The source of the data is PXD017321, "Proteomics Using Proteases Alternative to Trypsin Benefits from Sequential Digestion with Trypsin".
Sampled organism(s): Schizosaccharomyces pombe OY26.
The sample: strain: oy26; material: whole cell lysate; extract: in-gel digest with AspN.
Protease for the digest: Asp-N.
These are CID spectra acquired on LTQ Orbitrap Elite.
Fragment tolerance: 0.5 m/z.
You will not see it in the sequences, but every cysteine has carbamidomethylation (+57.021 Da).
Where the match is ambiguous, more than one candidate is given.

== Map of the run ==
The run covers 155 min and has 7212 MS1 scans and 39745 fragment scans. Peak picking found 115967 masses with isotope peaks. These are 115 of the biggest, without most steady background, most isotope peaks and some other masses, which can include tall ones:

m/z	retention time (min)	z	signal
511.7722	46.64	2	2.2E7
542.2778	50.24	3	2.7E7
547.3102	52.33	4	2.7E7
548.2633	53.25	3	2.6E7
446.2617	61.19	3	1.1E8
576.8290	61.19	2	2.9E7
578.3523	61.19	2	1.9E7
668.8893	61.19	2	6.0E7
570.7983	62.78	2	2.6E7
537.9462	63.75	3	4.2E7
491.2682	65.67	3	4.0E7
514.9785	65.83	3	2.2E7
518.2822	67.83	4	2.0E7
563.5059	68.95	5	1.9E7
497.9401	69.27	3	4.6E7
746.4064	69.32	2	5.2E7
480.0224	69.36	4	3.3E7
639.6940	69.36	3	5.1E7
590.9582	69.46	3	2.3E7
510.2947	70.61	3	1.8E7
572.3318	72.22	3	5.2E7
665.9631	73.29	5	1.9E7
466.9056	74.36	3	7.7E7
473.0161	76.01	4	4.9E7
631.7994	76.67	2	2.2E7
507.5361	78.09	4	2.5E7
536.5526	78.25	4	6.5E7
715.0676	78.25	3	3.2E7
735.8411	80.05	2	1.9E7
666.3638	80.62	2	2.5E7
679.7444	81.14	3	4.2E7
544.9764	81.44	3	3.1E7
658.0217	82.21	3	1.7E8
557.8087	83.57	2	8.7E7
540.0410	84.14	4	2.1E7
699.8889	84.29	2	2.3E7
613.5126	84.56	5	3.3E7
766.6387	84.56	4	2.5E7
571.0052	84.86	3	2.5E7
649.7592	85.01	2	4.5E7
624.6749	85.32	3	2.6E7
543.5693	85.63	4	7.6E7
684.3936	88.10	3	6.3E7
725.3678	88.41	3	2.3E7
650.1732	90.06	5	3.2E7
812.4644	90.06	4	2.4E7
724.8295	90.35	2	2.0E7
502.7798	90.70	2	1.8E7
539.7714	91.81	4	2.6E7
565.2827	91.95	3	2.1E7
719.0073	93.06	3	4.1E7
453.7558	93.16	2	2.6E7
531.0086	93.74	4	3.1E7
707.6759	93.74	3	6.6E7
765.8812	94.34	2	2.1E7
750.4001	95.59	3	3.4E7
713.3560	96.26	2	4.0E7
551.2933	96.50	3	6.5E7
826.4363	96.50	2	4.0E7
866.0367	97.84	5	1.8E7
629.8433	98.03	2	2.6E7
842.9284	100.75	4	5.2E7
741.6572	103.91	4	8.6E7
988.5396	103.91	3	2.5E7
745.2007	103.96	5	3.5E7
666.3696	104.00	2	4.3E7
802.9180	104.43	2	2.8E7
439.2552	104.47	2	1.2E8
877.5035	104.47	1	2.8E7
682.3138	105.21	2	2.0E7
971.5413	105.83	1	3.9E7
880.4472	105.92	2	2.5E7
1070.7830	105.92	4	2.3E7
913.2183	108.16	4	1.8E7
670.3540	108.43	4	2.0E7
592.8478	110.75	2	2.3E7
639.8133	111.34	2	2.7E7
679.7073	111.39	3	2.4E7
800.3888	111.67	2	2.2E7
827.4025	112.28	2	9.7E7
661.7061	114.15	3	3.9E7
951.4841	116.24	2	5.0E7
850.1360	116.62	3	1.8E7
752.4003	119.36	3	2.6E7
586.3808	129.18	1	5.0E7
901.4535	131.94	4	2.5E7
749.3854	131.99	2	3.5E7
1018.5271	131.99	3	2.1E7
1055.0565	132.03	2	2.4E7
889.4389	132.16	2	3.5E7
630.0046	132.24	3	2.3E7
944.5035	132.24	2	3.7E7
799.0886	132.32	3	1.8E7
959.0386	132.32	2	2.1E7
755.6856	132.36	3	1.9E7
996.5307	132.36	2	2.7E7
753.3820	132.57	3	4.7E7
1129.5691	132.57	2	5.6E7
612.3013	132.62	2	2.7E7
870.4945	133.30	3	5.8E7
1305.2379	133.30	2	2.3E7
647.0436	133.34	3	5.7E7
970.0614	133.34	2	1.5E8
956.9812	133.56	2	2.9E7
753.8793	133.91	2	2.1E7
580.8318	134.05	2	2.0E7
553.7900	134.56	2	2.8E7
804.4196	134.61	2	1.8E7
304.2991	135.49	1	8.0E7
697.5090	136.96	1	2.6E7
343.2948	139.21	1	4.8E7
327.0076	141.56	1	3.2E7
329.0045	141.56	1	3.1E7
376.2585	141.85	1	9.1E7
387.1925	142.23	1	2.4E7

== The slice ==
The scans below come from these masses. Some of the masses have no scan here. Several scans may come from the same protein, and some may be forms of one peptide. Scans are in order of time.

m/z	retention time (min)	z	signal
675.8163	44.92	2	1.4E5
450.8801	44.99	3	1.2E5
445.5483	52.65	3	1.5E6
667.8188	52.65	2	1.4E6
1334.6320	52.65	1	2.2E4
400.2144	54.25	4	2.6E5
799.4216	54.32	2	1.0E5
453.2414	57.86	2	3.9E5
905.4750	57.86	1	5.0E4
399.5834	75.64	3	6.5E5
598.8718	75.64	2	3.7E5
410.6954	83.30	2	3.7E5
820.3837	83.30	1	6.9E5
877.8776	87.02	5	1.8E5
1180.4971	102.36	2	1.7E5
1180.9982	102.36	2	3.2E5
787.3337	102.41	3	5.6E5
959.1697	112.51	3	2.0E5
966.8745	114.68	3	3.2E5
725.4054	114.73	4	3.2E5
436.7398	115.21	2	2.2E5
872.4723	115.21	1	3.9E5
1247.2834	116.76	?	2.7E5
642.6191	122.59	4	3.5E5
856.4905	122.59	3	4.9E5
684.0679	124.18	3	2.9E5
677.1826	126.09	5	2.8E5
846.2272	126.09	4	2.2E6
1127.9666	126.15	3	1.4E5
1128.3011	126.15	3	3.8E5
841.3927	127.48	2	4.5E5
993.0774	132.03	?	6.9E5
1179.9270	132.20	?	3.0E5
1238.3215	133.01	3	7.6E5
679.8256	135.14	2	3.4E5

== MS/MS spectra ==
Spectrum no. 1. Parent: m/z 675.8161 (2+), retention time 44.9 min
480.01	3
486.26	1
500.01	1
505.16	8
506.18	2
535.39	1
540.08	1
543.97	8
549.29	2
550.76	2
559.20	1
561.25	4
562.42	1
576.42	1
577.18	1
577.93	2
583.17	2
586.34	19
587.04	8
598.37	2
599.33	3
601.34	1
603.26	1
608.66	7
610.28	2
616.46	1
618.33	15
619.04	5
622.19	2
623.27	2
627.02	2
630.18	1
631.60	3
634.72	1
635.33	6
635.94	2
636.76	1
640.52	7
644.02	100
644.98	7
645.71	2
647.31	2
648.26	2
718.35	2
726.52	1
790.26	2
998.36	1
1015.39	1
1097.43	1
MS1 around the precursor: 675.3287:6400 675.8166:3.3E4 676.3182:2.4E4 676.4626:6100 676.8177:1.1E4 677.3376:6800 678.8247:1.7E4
Peptide call: DRCEQIRGVM[+15.9949]A
Conf.: near certain, 99%
Source protein: Heat shock protein 60, mitochondrial (hsp60, Q09864)
Fragment ions:
618.33  y10++
561.25  b4+
543.97  b4-NH3+
562.42  b4+ 13C

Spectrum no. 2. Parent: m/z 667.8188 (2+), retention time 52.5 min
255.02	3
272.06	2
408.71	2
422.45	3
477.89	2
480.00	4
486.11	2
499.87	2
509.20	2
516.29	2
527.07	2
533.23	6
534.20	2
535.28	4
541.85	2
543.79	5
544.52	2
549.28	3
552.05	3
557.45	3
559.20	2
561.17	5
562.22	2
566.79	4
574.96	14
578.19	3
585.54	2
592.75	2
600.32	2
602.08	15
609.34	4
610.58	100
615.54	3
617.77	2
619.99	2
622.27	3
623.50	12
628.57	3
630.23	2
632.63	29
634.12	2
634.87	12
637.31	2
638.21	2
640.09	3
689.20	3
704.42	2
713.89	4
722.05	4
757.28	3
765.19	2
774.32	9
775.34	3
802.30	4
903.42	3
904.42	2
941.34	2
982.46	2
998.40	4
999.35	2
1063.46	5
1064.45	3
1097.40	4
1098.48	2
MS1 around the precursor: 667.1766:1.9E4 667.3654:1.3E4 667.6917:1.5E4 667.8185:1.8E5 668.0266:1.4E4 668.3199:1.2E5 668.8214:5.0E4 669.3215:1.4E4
Peptide call: DRCEQIRGVMA
Conf.: near certain, 99%
Source protein: Heat shock protein 60, mitochondrial (hsp60, Q09864)
Fragment ions:
774.32  y7+
903.42  y8+ +E
1063.46  y9+ +C
610.58  y10++ +R
272.06  b2+ +DR
561.17  b4+ +CE
689.20  b5+ +Q
802.30  b6+ +I
623.50  b10++
516.29  y5-NH3+
757.28  y7-NH3+
255.02  b2-NH3+
998.40  b8-NH3+
1097.40  b9-NH3+
562.22  b4+ 13C
775.34  y7+ 13C
904.42  y8+ 13C
999.35  b8-NH3+ 13C
1064.45  y9+ 13C
1098.48  b9-NH3+ 13C

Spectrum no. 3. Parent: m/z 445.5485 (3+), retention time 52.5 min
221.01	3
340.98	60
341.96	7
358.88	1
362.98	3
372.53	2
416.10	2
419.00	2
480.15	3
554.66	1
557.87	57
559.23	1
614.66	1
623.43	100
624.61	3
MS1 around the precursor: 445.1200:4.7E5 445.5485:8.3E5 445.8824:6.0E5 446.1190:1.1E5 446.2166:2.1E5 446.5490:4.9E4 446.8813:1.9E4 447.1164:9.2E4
Peptide call: DRCEQIRGVMA
Conf.: very likely, 90%
Source protein: Heat shock protein 60, mitochondrial (hsp60, Q09864)
Fragment ions:
221.01  y2+ +MA
557.87  b9++
623.43  b10++ +M
416.10  b10+++

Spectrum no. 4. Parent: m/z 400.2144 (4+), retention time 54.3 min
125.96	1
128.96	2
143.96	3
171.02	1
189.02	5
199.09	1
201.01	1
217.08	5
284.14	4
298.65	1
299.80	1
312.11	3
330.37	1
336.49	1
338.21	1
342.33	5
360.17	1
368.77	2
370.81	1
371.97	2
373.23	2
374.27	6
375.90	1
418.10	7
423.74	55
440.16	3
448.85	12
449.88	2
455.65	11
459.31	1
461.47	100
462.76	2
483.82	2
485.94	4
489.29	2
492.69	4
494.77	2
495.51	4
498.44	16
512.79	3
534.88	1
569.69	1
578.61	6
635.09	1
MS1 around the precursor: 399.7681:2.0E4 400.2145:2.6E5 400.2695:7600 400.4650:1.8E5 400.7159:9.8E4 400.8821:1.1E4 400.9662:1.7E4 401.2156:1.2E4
Peptide call: DTIIMKGAGDHVKVN
Conf.: near certain, 99%
Source protein: Heat shock protein 60, mitochondrial (hsp60, Q09864)
Fragment ions:
448.85  y9++
512.79  y10++ +K
423.74  y12+++ +IM
461.47  y13+++ +I
217.08  b2+ +DT
312.11  b3-H2O+
189.02  a2+
455.65  y13-H2O+++ or y13-NH3+++

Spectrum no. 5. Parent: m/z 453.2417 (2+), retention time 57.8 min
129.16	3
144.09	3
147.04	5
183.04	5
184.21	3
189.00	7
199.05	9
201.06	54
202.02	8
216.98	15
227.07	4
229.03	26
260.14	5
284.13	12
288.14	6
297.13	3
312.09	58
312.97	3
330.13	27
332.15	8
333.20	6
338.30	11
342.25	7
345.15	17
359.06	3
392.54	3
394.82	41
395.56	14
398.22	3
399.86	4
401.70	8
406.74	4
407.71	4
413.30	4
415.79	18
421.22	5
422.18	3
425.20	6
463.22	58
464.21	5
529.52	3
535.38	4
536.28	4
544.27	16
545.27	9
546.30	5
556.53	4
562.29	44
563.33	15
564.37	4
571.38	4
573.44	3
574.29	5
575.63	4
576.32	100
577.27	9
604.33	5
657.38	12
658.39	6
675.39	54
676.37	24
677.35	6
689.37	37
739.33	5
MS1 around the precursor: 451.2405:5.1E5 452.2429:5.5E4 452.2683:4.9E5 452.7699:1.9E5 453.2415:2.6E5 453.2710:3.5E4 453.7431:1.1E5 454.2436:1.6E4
Peptide call: DTIIMKGAG
Conf.: near certain, 99%
Source protein: Heat shock protein 60, mitochondrial (hsp60, Q09864)
Fragment ions:
147.04  y2+ +AG
332.15  y4+ +KG
463.22  y5+ +M
576.32  y6+ +I
689.37  y7+ +I
345.15  y7++
216.98  b2+ +DT
330.13  b3+ +I
574.29  b5+ +IM
415.79  b8++ +KGA
199.05  b2-H2O+
312.09  b3-H2O+
425.20  b4-H2O+
189.00  a2+
464.21  y5+ 13C
577.27  y6+ 13C

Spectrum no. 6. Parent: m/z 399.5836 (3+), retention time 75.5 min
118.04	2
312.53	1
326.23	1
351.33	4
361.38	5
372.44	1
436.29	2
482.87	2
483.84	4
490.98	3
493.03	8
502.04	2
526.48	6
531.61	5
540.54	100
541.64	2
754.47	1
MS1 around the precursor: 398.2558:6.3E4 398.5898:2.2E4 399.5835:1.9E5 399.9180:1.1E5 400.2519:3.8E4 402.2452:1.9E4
Peptide call: DPLKVVRTGLV
Conf.: near certain, 99%
Source protein: Heat shock protein 60, mitochondrial (hsp60, Q09864)
Fragment ions:
118.04  y1+ +V
493.03  y9++
361.38  y10+++ +P
326.23  b3+ +DPL
540.54  b10++

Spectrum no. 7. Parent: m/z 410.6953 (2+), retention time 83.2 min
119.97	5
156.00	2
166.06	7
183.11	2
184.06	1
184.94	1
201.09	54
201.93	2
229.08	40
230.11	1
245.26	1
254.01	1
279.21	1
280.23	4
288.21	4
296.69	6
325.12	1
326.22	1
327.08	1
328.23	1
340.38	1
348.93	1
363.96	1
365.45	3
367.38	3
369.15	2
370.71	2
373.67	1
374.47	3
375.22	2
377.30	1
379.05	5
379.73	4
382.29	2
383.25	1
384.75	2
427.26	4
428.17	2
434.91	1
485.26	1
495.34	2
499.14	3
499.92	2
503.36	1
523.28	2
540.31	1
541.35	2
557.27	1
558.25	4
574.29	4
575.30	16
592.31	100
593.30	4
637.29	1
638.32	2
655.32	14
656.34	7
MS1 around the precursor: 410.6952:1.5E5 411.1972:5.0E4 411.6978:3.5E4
Peptide call: DIPTNNF
Conf.: near certain, 99%
Source protein: Heat shock protein 60, mitochondrial (hsp60, Q09864)
Fragment ions:
166.06  y1+ +F
280.23  y2+ +N
592.31  y5+ +PTN
229.08  b2+ +DI
427.26  b4+ +PT
541.35  b5+ +N
655.32  b6+ +N
574.29  y5-H2O+
575.30  y5-NH3+
201.09  a2+
119.97  imm(F)
593.30  y5+ 13C
656.34  b6+ 13C

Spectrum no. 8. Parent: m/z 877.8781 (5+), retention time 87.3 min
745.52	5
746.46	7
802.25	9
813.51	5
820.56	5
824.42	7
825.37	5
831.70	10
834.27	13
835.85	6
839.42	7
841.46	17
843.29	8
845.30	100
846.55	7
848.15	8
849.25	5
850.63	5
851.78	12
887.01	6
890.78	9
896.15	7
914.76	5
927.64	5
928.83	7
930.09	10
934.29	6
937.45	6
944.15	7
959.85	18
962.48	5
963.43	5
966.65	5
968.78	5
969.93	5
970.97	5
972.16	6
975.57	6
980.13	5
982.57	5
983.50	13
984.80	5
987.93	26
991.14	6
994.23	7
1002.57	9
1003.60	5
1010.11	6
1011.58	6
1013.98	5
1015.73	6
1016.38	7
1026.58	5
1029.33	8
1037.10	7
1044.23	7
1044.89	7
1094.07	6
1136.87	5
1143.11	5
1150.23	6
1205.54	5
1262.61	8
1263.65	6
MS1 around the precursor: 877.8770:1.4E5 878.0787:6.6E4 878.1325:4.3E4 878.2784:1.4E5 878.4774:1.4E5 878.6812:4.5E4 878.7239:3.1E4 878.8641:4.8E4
Peptide call: DPNLTEYEKEKLQERLAKLSGGIAVIKVGGSSEVEVNEKK
Conf.: very likely, 90%
Source protein: Heat shock protein 60, mitochondrial (hsp60, Q09864)
Fragment ions:
746.46  y6+
845.30  y7+ +V
1205.54  y11+
1262.61  y12+ +G
802.25  y15++ +IKV
851.78  y16++ +V
962.48  b8+
834.27  b22+++
1263.65  y12+ 13C

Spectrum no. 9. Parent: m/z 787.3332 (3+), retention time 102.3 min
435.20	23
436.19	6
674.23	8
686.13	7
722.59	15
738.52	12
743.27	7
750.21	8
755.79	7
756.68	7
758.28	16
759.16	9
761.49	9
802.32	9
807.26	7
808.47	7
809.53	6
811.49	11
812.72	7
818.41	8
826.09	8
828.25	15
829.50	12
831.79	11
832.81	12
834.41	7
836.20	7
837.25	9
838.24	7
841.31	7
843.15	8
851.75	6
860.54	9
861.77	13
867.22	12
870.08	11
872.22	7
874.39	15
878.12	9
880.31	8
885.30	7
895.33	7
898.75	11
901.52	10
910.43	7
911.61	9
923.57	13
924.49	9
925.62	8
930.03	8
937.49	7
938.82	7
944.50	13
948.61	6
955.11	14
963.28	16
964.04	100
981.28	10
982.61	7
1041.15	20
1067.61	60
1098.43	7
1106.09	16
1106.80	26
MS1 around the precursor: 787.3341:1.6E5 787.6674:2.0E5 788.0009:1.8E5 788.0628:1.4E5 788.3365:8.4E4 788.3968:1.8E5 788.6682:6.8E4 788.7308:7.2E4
Peptide call: DAPEESKAPAGPPGMGGMGGMPGMM
Conf.: very likely, 90%
Source protein: Heat shock protein 60, mitochondrial (hsp60, Q09864)
Fragment ions:
435.20  y4+
828.25  b8+
1106.09  b24++
860.54  b19-H2O++
811.49  y8+ or b8-NH3+
436.19  y4+ 13C

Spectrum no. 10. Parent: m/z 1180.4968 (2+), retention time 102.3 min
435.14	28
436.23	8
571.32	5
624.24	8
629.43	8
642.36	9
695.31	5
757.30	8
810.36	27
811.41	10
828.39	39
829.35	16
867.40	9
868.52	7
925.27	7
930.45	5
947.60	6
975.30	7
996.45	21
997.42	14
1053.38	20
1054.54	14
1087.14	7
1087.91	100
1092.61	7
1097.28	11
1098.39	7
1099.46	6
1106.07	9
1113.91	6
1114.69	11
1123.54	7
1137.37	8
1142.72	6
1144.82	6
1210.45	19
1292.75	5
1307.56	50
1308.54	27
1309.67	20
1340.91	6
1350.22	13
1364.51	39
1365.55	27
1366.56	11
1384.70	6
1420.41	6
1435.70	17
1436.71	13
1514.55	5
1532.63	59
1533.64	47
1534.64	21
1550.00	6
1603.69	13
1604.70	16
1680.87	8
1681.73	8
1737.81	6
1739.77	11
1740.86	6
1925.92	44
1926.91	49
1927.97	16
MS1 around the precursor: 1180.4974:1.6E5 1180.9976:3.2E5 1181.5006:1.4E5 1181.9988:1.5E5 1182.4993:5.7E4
The same neutral mass as scan 9, in a different charge state and at about the same time. Shared peaks include that scan's b8+, b24++ and y4+.
Peptide call: DAPEESKAPAGPPGMGGMGGMPGMM
Conf.: near certain, 99%
Source protein: Heat shock protein 60, mitochondrial (hsp60, Q09864)
Fragment ions:
435.14  y4+
925.27  y10+
1210.45  y13+ +PGM
1307.56  y14+ +P
1364.51  y15+ +G
1532.63  y17+ +PA
1603.69  y18+ +A
1087.91  y23++
629.43  b6+
757.30  b7+ +K
828.39  b8+ +A
996.45  b10+ +PA
1053.38  b11+ +G
624.24  b13++ +PP
1435.70  b15+ +GM
1680.87  b18+ +GGM
1737.81  b19+ +G
1925.92  b21+ +GM
1106.07  b24++ +PGM
1514.55  y17-H2O+
810.36  b8-H2O+
436.23  y4+ 13C
829.35  b8+ 13C
997.42  b10+ 13C
1054.54  b11+ 13C
1308.54  y14+ 13C
1365.55  y15+ 13C
1436.71  b15+ 13C
1533.64  y17+ 13C
1681.73  b18+ 13C
1926.91  b21+ 13C

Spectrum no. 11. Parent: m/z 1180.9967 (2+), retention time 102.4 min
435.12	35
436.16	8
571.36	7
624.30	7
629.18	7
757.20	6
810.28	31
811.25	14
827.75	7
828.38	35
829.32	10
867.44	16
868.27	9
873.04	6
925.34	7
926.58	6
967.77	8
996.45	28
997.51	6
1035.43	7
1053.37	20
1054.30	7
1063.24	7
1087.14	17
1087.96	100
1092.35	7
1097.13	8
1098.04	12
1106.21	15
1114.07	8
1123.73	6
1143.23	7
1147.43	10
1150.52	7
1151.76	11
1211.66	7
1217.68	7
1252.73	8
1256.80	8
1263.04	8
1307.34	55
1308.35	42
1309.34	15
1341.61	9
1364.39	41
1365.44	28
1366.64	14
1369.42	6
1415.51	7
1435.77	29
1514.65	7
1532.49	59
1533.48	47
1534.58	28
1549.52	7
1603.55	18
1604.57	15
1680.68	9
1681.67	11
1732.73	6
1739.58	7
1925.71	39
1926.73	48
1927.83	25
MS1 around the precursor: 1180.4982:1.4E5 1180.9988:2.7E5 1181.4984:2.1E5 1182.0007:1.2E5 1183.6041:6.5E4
Peptide call: DAPEESKAPAGPPGMGGMGGMPGMM selected as M+1
Conf.: near certain, 99%
Source protein: Heat shock protein 60, mitochondrial (hsp60, Q09864)
Fragment ions:
435.12  y4+
1307.34  y14+
1364.39  y15+ +G
1532.49  y17+ +PA
1603.55  y18+ +A
1087.96  y23++
629.18  b6+
757.20  b7+ +K
828.38  b8+ +A
996.45  b10+ +PA
1053.37  b11+ +G
1150.52  b12+ +P
624.30  b13++ +P
1549.52  b17+
1680.68  b18+ +M
1925.71  b21+ +GGM
1106.21  b24++ +PGM
1514.65  y17-H2O+
1114.07  y24-H2O++
810.28  b8-H2O+
1035.43  b11-H2O+
1435.77  b15+ or y16+
436.16  y4+ 13C
829.32  b8+ 13C
997.51  b10+ 13C
1054.30  b11+ 13C
1308.35  y14+ 13C
1365.44  y15+ 13C
1533.48  y17+ 13C
1604.57  y18+ 13C
1681.67  b18+ 13C
1926.73  b21+ 13C

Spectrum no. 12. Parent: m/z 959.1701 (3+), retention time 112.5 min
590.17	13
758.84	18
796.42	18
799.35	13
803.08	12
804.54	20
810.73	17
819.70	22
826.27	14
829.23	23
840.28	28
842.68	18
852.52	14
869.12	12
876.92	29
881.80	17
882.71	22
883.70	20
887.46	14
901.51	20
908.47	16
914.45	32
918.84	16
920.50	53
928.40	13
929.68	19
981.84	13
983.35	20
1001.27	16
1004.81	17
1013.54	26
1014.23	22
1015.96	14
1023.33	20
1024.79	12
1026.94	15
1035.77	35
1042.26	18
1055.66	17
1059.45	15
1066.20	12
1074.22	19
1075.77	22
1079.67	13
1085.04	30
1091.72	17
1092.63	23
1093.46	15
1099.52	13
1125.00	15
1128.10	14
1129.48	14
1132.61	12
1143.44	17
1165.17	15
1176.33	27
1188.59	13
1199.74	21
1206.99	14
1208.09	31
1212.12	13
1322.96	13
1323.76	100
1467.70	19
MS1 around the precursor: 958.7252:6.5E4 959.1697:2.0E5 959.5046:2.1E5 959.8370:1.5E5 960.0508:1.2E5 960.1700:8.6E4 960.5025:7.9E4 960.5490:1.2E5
Peptide call: DPLKVVRTGLVDASGVASLM[+15.9949]GTTECAIV
Conf.: very likely, 90%
Source protein: Heat shock protein 60, mitochondrial (hsp60, Q09864)
Fragment ions:
1079.67  b10+
804.54  b16++
840.28  b17++ +A
1013.54  b20++ +SLM[+15.9949]
1042.26  b21++ +G
1143.44  b23++ +TT
1208.09  b24++ +E
920.50  b27+++ +CAI
1092.63  b22++ or y10-H2O+

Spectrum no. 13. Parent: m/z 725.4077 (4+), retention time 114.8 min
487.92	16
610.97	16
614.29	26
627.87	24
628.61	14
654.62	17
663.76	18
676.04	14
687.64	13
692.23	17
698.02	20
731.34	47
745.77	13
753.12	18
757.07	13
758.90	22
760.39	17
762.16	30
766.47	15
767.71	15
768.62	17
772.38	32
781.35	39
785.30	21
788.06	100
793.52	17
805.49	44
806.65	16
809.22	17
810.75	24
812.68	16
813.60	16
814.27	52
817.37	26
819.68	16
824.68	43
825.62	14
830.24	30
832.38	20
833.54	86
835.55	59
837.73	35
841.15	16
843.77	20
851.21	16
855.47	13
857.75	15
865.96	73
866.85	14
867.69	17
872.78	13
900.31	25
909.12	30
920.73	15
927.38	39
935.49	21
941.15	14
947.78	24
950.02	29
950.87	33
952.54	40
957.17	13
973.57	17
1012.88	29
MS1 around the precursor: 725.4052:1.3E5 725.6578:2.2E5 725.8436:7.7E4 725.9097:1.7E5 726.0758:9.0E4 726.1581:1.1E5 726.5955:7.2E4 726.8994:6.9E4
Peptide call: DALNAVKAAVSEGVLPGAGTSFVKASLRLG
Conf.: very likely, 90%
Source protein: Heat shock protein 60, mitochondrial (hsp60, Q09864)
Fragment ions:
731.34  y15++
865.96  y18++ +GVL
805.49  y25+++
768.62  b16++
832.38  b18++ +GA
935.49  b10-H2O+
973.57  y20++ or y9-NH3+

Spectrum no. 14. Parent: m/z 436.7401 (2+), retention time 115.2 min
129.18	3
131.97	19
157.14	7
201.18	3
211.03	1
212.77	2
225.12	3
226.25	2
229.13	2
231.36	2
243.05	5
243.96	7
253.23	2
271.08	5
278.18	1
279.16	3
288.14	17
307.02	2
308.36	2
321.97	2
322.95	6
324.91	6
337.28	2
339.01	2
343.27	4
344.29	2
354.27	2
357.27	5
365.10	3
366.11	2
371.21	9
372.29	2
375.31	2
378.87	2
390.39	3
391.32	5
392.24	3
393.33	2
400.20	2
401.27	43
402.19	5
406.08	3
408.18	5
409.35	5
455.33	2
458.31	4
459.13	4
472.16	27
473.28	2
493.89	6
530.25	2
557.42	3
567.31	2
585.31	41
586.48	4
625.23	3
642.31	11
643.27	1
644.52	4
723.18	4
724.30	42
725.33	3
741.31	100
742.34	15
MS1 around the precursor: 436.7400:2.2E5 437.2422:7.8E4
Peptide call: DLNEIGVL
Conf.: very likely, 95%
Source protein: Heat shock protein 60, mitochondrial (hsp60, Q09864)
Fragment ions:
131.97  y1+ +L
288.14  y3+ +GV
401.27  y4+ +I
530.25  y5+ +E
229.13  b2+ +DL
343.27  b3+ +N
472.16  b4+ +E
585.31  b5+ +I
642.31  b6+ +G
741.31  b7+ +V
625.23  b6-NH3+
724.30  b7-NH3+
201.18  a2+
402.19  y4+ 13C
473.28  b4+ 13C
586.48  b5+ 13C
643.27  b6+ 13C
725.33  b7-NH3+ 13C
742.34  b7+ 13C

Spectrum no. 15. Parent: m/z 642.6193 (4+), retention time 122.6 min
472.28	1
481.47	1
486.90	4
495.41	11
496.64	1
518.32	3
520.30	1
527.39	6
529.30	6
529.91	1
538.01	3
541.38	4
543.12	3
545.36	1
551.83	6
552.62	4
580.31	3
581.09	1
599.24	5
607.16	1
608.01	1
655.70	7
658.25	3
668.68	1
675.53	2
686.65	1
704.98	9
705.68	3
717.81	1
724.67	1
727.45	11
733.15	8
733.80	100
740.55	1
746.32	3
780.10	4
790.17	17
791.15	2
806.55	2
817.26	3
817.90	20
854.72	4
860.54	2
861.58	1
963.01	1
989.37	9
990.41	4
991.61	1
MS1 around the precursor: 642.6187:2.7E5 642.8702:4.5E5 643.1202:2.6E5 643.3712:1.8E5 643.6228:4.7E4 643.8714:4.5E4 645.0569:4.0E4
Peptide call: DRFVDLNEIGVLDPLKVVRTGLV
Conf.: near certain, 99%
Source protein: Heat shock protein 60, mitochondrial (hsp60, Q09864)
Fragment ions:
541.38  y10++
655.70  y12++ +LD
704.98  y13++ +V
733.80  y14++ +G
790.17  y15++ +I
518.32  b4+
746.32  b6+ +DL
989.37  b8+ +NE
495.41  b8++
551.83  b9++ +I
580.31  b10++ +G
727.45  b19+++
817.90  b22+++ +TGL
990.41  b8+ 13C

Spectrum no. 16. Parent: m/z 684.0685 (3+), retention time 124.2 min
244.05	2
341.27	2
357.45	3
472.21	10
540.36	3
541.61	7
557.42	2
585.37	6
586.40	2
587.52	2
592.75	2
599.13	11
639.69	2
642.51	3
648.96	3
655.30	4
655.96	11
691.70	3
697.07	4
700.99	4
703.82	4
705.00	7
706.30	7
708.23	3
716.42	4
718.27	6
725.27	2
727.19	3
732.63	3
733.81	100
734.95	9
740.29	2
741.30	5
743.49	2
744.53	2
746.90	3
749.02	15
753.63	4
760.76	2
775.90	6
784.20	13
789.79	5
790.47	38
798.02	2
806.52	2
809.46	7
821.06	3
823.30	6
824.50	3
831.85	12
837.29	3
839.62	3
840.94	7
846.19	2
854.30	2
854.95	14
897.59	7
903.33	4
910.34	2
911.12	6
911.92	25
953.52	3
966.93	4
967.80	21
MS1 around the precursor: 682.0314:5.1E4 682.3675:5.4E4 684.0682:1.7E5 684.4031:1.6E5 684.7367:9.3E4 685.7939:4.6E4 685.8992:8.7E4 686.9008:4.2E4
Compared with scan 15, this peptide measures about 517.26 Da lighter. Shared peaks include that scan's y13++, y14++ and y15++. Moved by the same mass: that scan's b8+ to 472.21 (b4+ here).
Peptide call: DLNEIGVLDPLKVVRTGLV
Conf.: near certain, 99%
Source protein: Heat shock protein 60, mitochondrial (hsp60, Q09864)
Fragment ions:
743.49  y7+
599.13  y11++
705.00  y13++ +VL
733.81  y14++ +G
790.47  y15++ +I
854.95  y16++ +E
911.92  y17++ +N
472.21  b4+
585.37  b5+ +I
741.30  b7+ +GV
831.85  b15++
586.40  b5+ 13C

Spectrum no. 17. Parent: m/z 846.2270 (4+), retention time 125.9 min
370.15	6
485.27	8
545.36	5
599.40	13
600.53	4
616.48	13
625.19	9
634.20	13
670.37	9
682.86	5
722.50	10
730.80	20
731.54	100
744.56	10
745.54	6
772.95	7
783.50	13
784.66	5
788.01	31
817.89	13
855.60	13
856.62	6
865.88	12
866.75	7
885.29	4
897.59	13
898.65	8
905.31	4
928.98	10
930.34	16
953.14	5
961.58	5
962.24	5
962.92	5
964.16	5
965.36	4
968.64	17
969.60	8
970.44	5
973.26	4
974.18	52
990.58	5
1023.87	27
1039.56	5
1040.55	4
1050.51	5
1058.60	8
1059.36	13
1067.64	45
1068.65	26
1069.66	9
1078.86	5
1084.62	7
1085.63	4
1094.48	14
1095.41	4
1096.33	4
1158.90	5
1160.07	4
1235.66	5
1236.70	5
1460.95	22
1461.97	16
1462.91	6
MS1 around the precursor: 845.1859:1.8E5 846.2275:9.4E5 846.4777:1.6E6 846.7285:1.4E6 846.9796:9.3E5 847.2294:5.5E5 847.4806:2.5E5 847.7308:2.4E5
Peptide call: DRIVDALNAVKAAVSEGVLPGAGTSFVKASLRLG
Conf.: near certain, 99%
Source protein: Heat shock protein 60, mitochondrial (hsp60, Q09864)
Fragment ions:
545.36  y5+
616.48  y6+ +A
744.56  y7+ +K
990.58  y9+ +FV
1235.66  y12+ +GTS
1460.95  y15+ +PGA
865.88  y18++ +GVL
930.34  y19++ +E
1058.60  y22++ +AVS
1094.48  y23++ +A
928.98  y29+++
599.40  b5+
670.37  b6+ +A
783.50  b7+ +L
897.59  b8+ +N
968.64  b9+ +A
1067.64  b10+ +V
634.20  b12++ +KA
855.60  b17++
961.58  b19++ +VL
600.53  b5+ 13C
745.54  y7+ 13C
784.66  b7+ 13C
898.65  b8+ 13C
969.60  b9+ 13C
1068.65  b10+ 13C
1236.70  y12+ 13C
1461.97  y15+ 13C

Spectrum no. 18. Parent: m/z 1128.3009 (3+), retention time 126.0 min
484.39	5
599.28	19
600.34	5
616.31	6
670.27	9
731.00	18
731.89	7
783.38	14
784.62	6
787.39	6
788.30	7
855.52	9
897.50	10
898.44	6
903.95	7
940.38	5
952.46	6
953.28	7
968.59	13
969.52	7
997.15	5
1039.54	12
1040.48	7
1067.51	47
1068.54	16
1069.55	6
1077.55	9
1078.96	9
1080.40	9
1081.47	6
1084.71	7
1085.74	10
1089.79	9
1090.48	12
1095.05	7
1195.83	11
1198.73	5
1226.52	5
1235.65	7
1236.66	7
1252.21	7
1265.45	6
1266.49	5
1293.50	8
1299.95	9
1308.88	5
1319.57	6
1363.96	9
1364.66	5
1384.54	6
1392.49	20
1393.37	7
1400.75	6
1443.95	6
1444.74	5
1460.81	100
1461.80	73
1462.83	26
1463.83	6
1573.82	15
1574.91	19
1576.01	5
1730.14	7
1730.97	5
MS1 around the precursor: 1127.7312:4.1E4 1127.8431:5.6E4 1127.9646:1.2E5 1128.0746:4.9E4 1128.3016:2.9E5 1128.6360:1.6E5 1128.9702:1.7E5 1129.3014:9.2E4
Peptide call: DRIVDALNAVKAAVSEGVLPGAGTSFVKASLRLG selected as M+1
Conf.: near certain, 99%
Source protein: Heat shock protein 60, mitochondrial (hsp60, Q09864)
Fragment ions:
616.31  y6+
1077.55  y10+
1235.65  y12+ +GT
1363.96  y14+ +GA
1460.81  y15+ +P
731.00  y15++
1573.82  y16+ +L
787.39  y16++
1730.14  y18+ +GV
1392.49  y29++
1089.79  y33+++
484.39  b4+
599.28  b5+ +D
670.27  b6+ +A
783.38  b7+ +L
897.50  b8+ +N
968.59  b9+ +A
1067.51  b10+ +V
1195.83  b11+ +K
855.52  b17++
1198.73  y25-H2O++
952.46  b19-H2O++
1039.54  a10+
600.34  b5+ 13C
898.44  b8+ 13C
969.52  b9+ 13C
1068.54  b10+ 13C
1461.80  y15+ 13C
1730.97  y18+ 13C

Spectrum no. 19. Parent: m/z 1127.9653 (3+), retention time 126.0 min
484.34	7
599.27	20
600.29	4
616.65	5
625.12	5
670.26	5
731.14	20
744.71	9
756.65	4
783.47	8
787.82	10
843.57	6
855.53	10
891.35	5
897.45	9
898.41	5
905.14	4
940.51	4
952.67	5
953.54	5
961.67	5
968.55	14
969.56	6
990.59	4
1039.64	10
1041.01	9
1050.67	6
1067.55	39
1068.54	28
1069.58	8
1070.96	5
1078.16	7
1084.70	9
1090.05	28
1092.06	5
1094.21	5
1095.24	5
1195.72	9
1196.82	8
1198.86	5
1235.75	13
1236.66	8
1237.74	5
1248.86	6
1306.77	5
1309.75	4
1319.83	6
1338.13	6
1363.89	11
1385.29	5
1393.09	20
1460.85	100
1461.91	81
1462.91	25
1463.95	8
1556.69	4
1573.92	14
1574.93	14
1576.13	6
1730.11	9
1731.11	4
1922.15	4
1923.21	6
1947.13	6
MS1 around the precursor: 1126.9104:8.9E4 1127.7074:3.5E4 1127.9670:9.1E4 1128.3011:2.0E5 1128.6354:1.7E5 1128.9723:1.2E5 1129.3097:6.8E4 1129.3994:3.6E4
Same neutral mass as scan 17, at another charge and at about the same time. Recurring here: scan 17's b9+, b10+, b17++, b19++, y7+, y9+, y12+ and y15+.
Peptide call: DRIVDALNAVKAAVSEGVLPGAGTSFVKASLRLG
Conf.: near certain, 99%
Source protein: Heat shock protein 60, mitochondrial (hsp60, Q09864)
Fragment ions:
744.71  y7+
843.57  y8+ +V
990.59  y9+ +F
1235.75  y12+ +GTS
1306.77  y13+ +A
1363.89  y14+ +G
1460.85  y15+ +P
731.14  y15++
1573.92  y16+ +L
787.82  y16++
1730.11  y18+ +GV
1090.05  y33+++
484.34  b4+
599.27  b5+ +D
670.26  b6+ +A
783.47  b7+ +L
897.45  b8+ +N
968.55  b9+ +A
1067.55  b10+ +V
1195.72  b11+ +K
855.53  b17++
1922.15  b19+ +VL
961.67  b19++
1198.86  y25-H2O++
1050.67  b10-NH3+
1248.86  b12-H2O+
952.67  b19-H2O++
1039.64  a10+
1309.75  a13+
600.29  b5+ 13C
898.41  b8+ 13C
969.56  b9+ 13C
1068.54  b10+ 13C
1236.66  y12+ 13C
1461.91  y15+ 13C
1574.93  y16+ 13C
1731.11  y18+ 13C
1923.21  b19+ 13C

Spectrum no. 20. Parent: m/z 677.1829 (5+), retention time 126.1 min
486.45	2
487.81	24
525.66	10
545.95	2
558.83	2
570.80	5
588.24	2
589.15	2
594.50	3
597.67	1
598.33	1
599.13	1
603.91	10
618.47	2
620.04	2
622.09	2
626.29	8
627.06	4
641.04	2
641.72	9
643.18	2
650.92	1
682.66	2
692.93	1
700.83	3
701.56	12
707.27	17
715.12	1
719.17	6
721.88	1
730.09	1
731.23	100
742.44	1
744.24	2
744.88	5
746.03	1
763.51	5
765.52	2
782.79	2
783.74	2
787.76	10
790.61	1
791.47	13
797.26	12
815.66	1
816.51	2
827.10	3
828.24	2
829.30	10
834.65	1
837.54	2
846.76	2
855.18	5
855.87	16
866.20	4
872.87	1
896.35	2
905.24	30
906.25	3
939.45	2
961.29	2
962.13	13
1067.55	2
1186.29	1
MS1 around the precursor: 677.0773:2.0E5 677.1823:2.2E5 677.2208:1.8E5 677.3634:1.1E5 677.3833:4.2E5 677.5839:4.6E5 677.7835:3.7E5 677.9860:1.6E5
The same neutral mass as scan 19, in a different charge state and at about the same time. Shared peaks include that scan's b10+, b17++, y15++ and y16++.
Peptide call: DRIVDALNAVKAAVSEGVLPGAGTSFVKASLRLG
Conf.: very likely, 90%
Source protein: Heat shock protein 60, mitochondrial (hsp60, Q09864)
Fragment ions:
731.23  y15++
787.76  y16++ +L
829.30  y26+++
1067.55  b10+
719.17  b14++
827.10  b16++ +SE
855.87  b17++ +G
603.91  b18+++ +V
641.72  b19+++ +L
905.24  b18++ or y28+++

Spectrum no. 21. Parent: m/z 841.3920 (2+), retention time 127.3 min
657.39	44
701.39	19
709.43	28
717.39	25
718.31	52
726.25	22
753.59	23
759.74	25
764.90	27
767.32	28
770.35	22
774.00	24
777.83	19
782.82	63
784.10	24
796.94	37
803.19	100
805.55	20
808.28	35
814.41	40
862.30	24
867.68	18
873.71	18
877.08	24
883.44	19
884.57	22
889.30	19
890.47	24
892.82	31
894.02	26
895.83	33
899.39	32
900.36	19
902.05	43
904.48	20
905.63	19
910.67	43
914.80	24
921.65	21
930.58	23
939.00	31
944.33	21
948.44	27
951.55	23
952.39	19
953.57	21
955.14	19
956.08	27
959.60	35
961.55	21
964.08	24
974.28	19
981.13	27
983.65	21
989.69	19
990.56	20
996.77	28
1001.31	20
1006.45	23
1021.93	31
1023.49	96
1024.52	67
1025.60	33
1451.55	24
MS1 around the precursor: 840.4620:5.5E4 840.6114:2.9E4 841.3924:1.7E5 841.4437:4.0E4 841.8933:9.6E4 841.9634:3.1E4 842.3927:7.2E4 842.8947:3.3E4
Peptide call: DASGVASLMGTTECAIV
Conf.: very likely, 90%
Source protein: Heat shock protein 60, mitochondrial (hsp60, Q09864)
Fragment ions:
701.39  b8+
889.30  b10+ +MG
990.56  b11+ +T
1451.55  b15+
814.41  b9-H2O+

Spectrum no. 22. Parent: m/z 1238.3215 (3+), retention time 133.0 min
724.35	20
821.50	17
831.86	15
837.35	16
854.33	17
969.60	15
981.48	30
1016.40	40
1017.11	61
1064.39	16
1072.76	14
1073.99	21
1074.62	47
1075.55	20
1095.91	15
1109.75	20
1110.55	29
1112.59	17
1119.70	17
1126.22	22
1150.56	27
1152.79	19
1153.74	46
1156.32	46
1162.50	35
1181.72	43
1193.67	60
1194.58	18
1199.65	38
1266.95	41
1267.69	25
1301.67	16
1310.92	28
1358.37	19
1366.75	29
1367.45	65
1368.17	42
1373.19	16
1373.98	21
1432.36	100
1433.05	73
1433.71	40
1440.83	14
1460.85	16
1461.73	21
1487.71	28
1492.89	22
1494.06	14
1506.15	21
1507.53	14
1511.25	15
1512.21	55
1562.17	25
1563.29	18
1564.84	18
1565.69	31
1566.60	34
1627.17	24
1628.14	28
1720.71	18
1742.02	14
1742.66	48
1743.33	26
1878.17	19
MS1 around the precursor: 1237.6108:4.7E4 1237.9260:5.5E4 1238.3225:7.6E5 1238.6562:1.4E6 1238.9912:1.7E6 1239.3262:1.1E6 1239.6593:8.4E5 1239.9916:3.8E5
Compared with scan 16, this peptide measures about 1662.76 Da heavier. Recurring here: that scan's b15++. Moved by the same mass, divided by the ion's charge: scan 16's y14++ to 1564.84 (y31++ here), y17++ to 1743.33 (y34++ here).
Peptide call: DLNEIGVLDPLKVVRTGLVDASGVASLMGTTECAIV
Conf.: near certain, 99%
Source protein: Heat shock protein 60, mitochondrial (hsp60, Q09864)
Fragment ions:
981.48  y9+
1566.60  y16+
1267.69  y25++
1373.19  y27++ +PL
1564.84  y31++
1743.33  y34++ +NEI
1162.50  y34+++
854.33  b8+
969.60  b9+ +D
831.86  b15++
1016.40  b19++
1073.99  b20++ +D
1109.75  b21++ +A
821.50  b24+++ +SGV
1266.95  b25++ +A
1366.75  b27++ +SL
1432.36  b28++ +M
1460.85  b29++ +G
1511.25  b30++ +T
1562.17  b31++ +T
1742.02  b34++ +ECA
1199.65  b35+++ +I
724.35  b7-NH3+
1181.72  y11+ or b23++

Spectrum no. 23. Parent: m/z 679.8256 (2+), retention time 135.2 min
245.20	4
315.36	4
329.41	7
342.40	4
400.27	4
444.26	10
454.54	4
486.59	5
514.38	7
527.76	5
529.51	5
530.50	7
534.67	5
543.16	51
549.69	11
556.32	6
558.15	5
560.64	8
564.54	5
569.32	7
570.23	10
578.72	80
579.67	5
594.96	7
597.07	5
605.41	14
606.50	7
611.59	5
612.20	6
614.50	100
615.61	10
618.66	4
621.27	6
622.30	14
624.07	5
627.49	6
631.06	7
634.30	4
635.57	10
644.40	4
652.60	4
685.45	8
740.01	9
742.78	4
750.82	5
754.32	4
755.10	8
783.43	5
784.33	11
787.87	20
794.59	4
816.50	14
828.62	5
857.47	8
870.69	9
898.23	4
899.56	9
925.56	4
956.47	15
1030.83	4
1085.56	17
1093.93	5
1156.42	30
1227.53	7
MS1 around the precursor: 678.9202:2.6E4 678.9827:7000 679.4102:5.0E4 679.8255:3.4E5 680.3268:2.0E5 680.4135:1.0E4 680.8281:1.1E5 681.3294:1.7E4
Peptide call: [+42.0106]-SAQDVENAVEAAL
Conf.: near certain, 99%
Source protein: Exportin-T (los1, O94258)
Fragment ions:
816.50  y8+
444.26  b4+
543.16  b5+ +V
857.47  b8+ +ENA
956.47  b9+ +V
1085.56  b10+ +E
1227.53  b12+ +AA
644.40  a6+

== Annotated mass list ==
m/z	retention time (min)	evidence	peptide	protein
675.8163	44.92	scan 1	DRCEQIRGVM[+15.9949]A	hsp60
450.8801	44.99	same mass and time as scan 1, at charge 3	DRCEQIRGVM[+15.9949]A	hsp60
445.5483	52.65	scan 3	DRCEQIRGVMA	hsp60
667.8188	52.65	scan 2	DRCEQIRGVMA	hsp60
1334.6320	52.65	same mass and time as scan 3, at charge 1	DRCEQIRGVMA	hsp60
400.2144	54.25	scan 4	DTIIMKGAGDHVKVN	hsp60
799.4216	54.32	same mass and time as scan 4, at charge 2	DTIIMKGAGDHVKVN	hsp60
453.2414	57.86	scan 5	DTIIMKGAG	hsp60
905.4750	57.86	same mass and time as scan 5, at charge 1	DTIIMKGAG	hsp60
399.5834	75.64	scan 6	DPLKVVRTGLV	hsp60
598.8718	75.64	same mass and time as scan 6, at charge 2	DPLKVVRTGLV	hsp60
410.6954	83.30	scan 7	DIPTNNF	hsp60
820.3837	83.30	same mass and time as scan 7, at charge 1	DIPTNNF	hsp60
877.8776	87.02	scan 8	DPNLTEYEKEKLQERLAKLSGGIAVIKVGGSSEVEVNEKK	hsp60
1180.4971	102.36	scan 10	DAPEESKAPAGPPGMGGMGGMPGMM	hsp60
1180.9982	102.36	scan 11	DAPEESKAPAGPPGMGGMGGMPGMM selected as M+1	hsp60
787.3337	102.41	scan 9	DAPEESKAPAGPPGMGGMGGMPGMM	hsp60
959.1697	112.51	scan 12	DPLKVVRTGLVDASGVASLM[+15.9949]GTTECAIV	hsp60
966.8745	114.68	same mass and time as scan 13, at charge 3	DALNAVKAAVSEGVLPGAGTSFVKASLRLG	hsp60
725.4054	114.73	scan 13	DALNAVKAAVSEGVLPGAGTSFVKASLRLG	hsp60
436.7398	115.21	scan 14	DLNEIGVL	hsp60
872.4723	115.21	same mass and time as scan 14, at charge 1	DLNEIGVL	hsp60
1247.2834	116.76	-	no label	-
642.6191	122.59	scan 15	DRFVDLNEIGVLDPLKVVRTGLV	hsp60
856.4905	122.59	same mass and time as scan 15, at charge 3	DRFVDLNEIGVLDPLKVVRTGLV	hsp60
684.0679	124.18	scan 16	DLNEIGVLDPLKVVRTGLV	hsp60
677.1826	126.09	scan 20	DRIVDALNAVKAAVSEGVLPGAGTSFVKASLRLG	hsp60
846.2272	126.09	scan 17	DRIVDALNAVKAAVSEGVLPGAGTSFVKASLRLG	hsp60
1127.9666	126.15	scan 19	DRIVDALNAVKAAVSEGVLPGAGTSFVKASLRLG	hsp60
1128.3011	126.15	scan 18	DRIVDALNAVKAAVSEGVLPGAGTSFVKASLRLG selected as M+1	hsp60
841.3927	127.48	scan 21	DASGVASLMGTTECAIV	hsp60
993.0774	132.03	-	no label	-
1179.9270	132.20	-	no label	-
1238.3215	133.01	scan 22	DLNEIGVLDPLKVVRTGLVDASGVASLMGTTECAIV	hsp60
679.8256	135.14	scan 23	[+42.0106]-SAQDVENAVEAAL	los1

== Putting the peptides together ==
- Scans 1, 2, 3, 4, 5, 6, 7, 8, 9, 10, 11, 12, 13, 14, 15, 16, 17, 18, 19, 20, 21 and 22: 15 peptides of Heat shock protein 60, mitochondrial (hsp60, Q09864). These scans cover residues 360-466 and 518-582 of its 582 residues.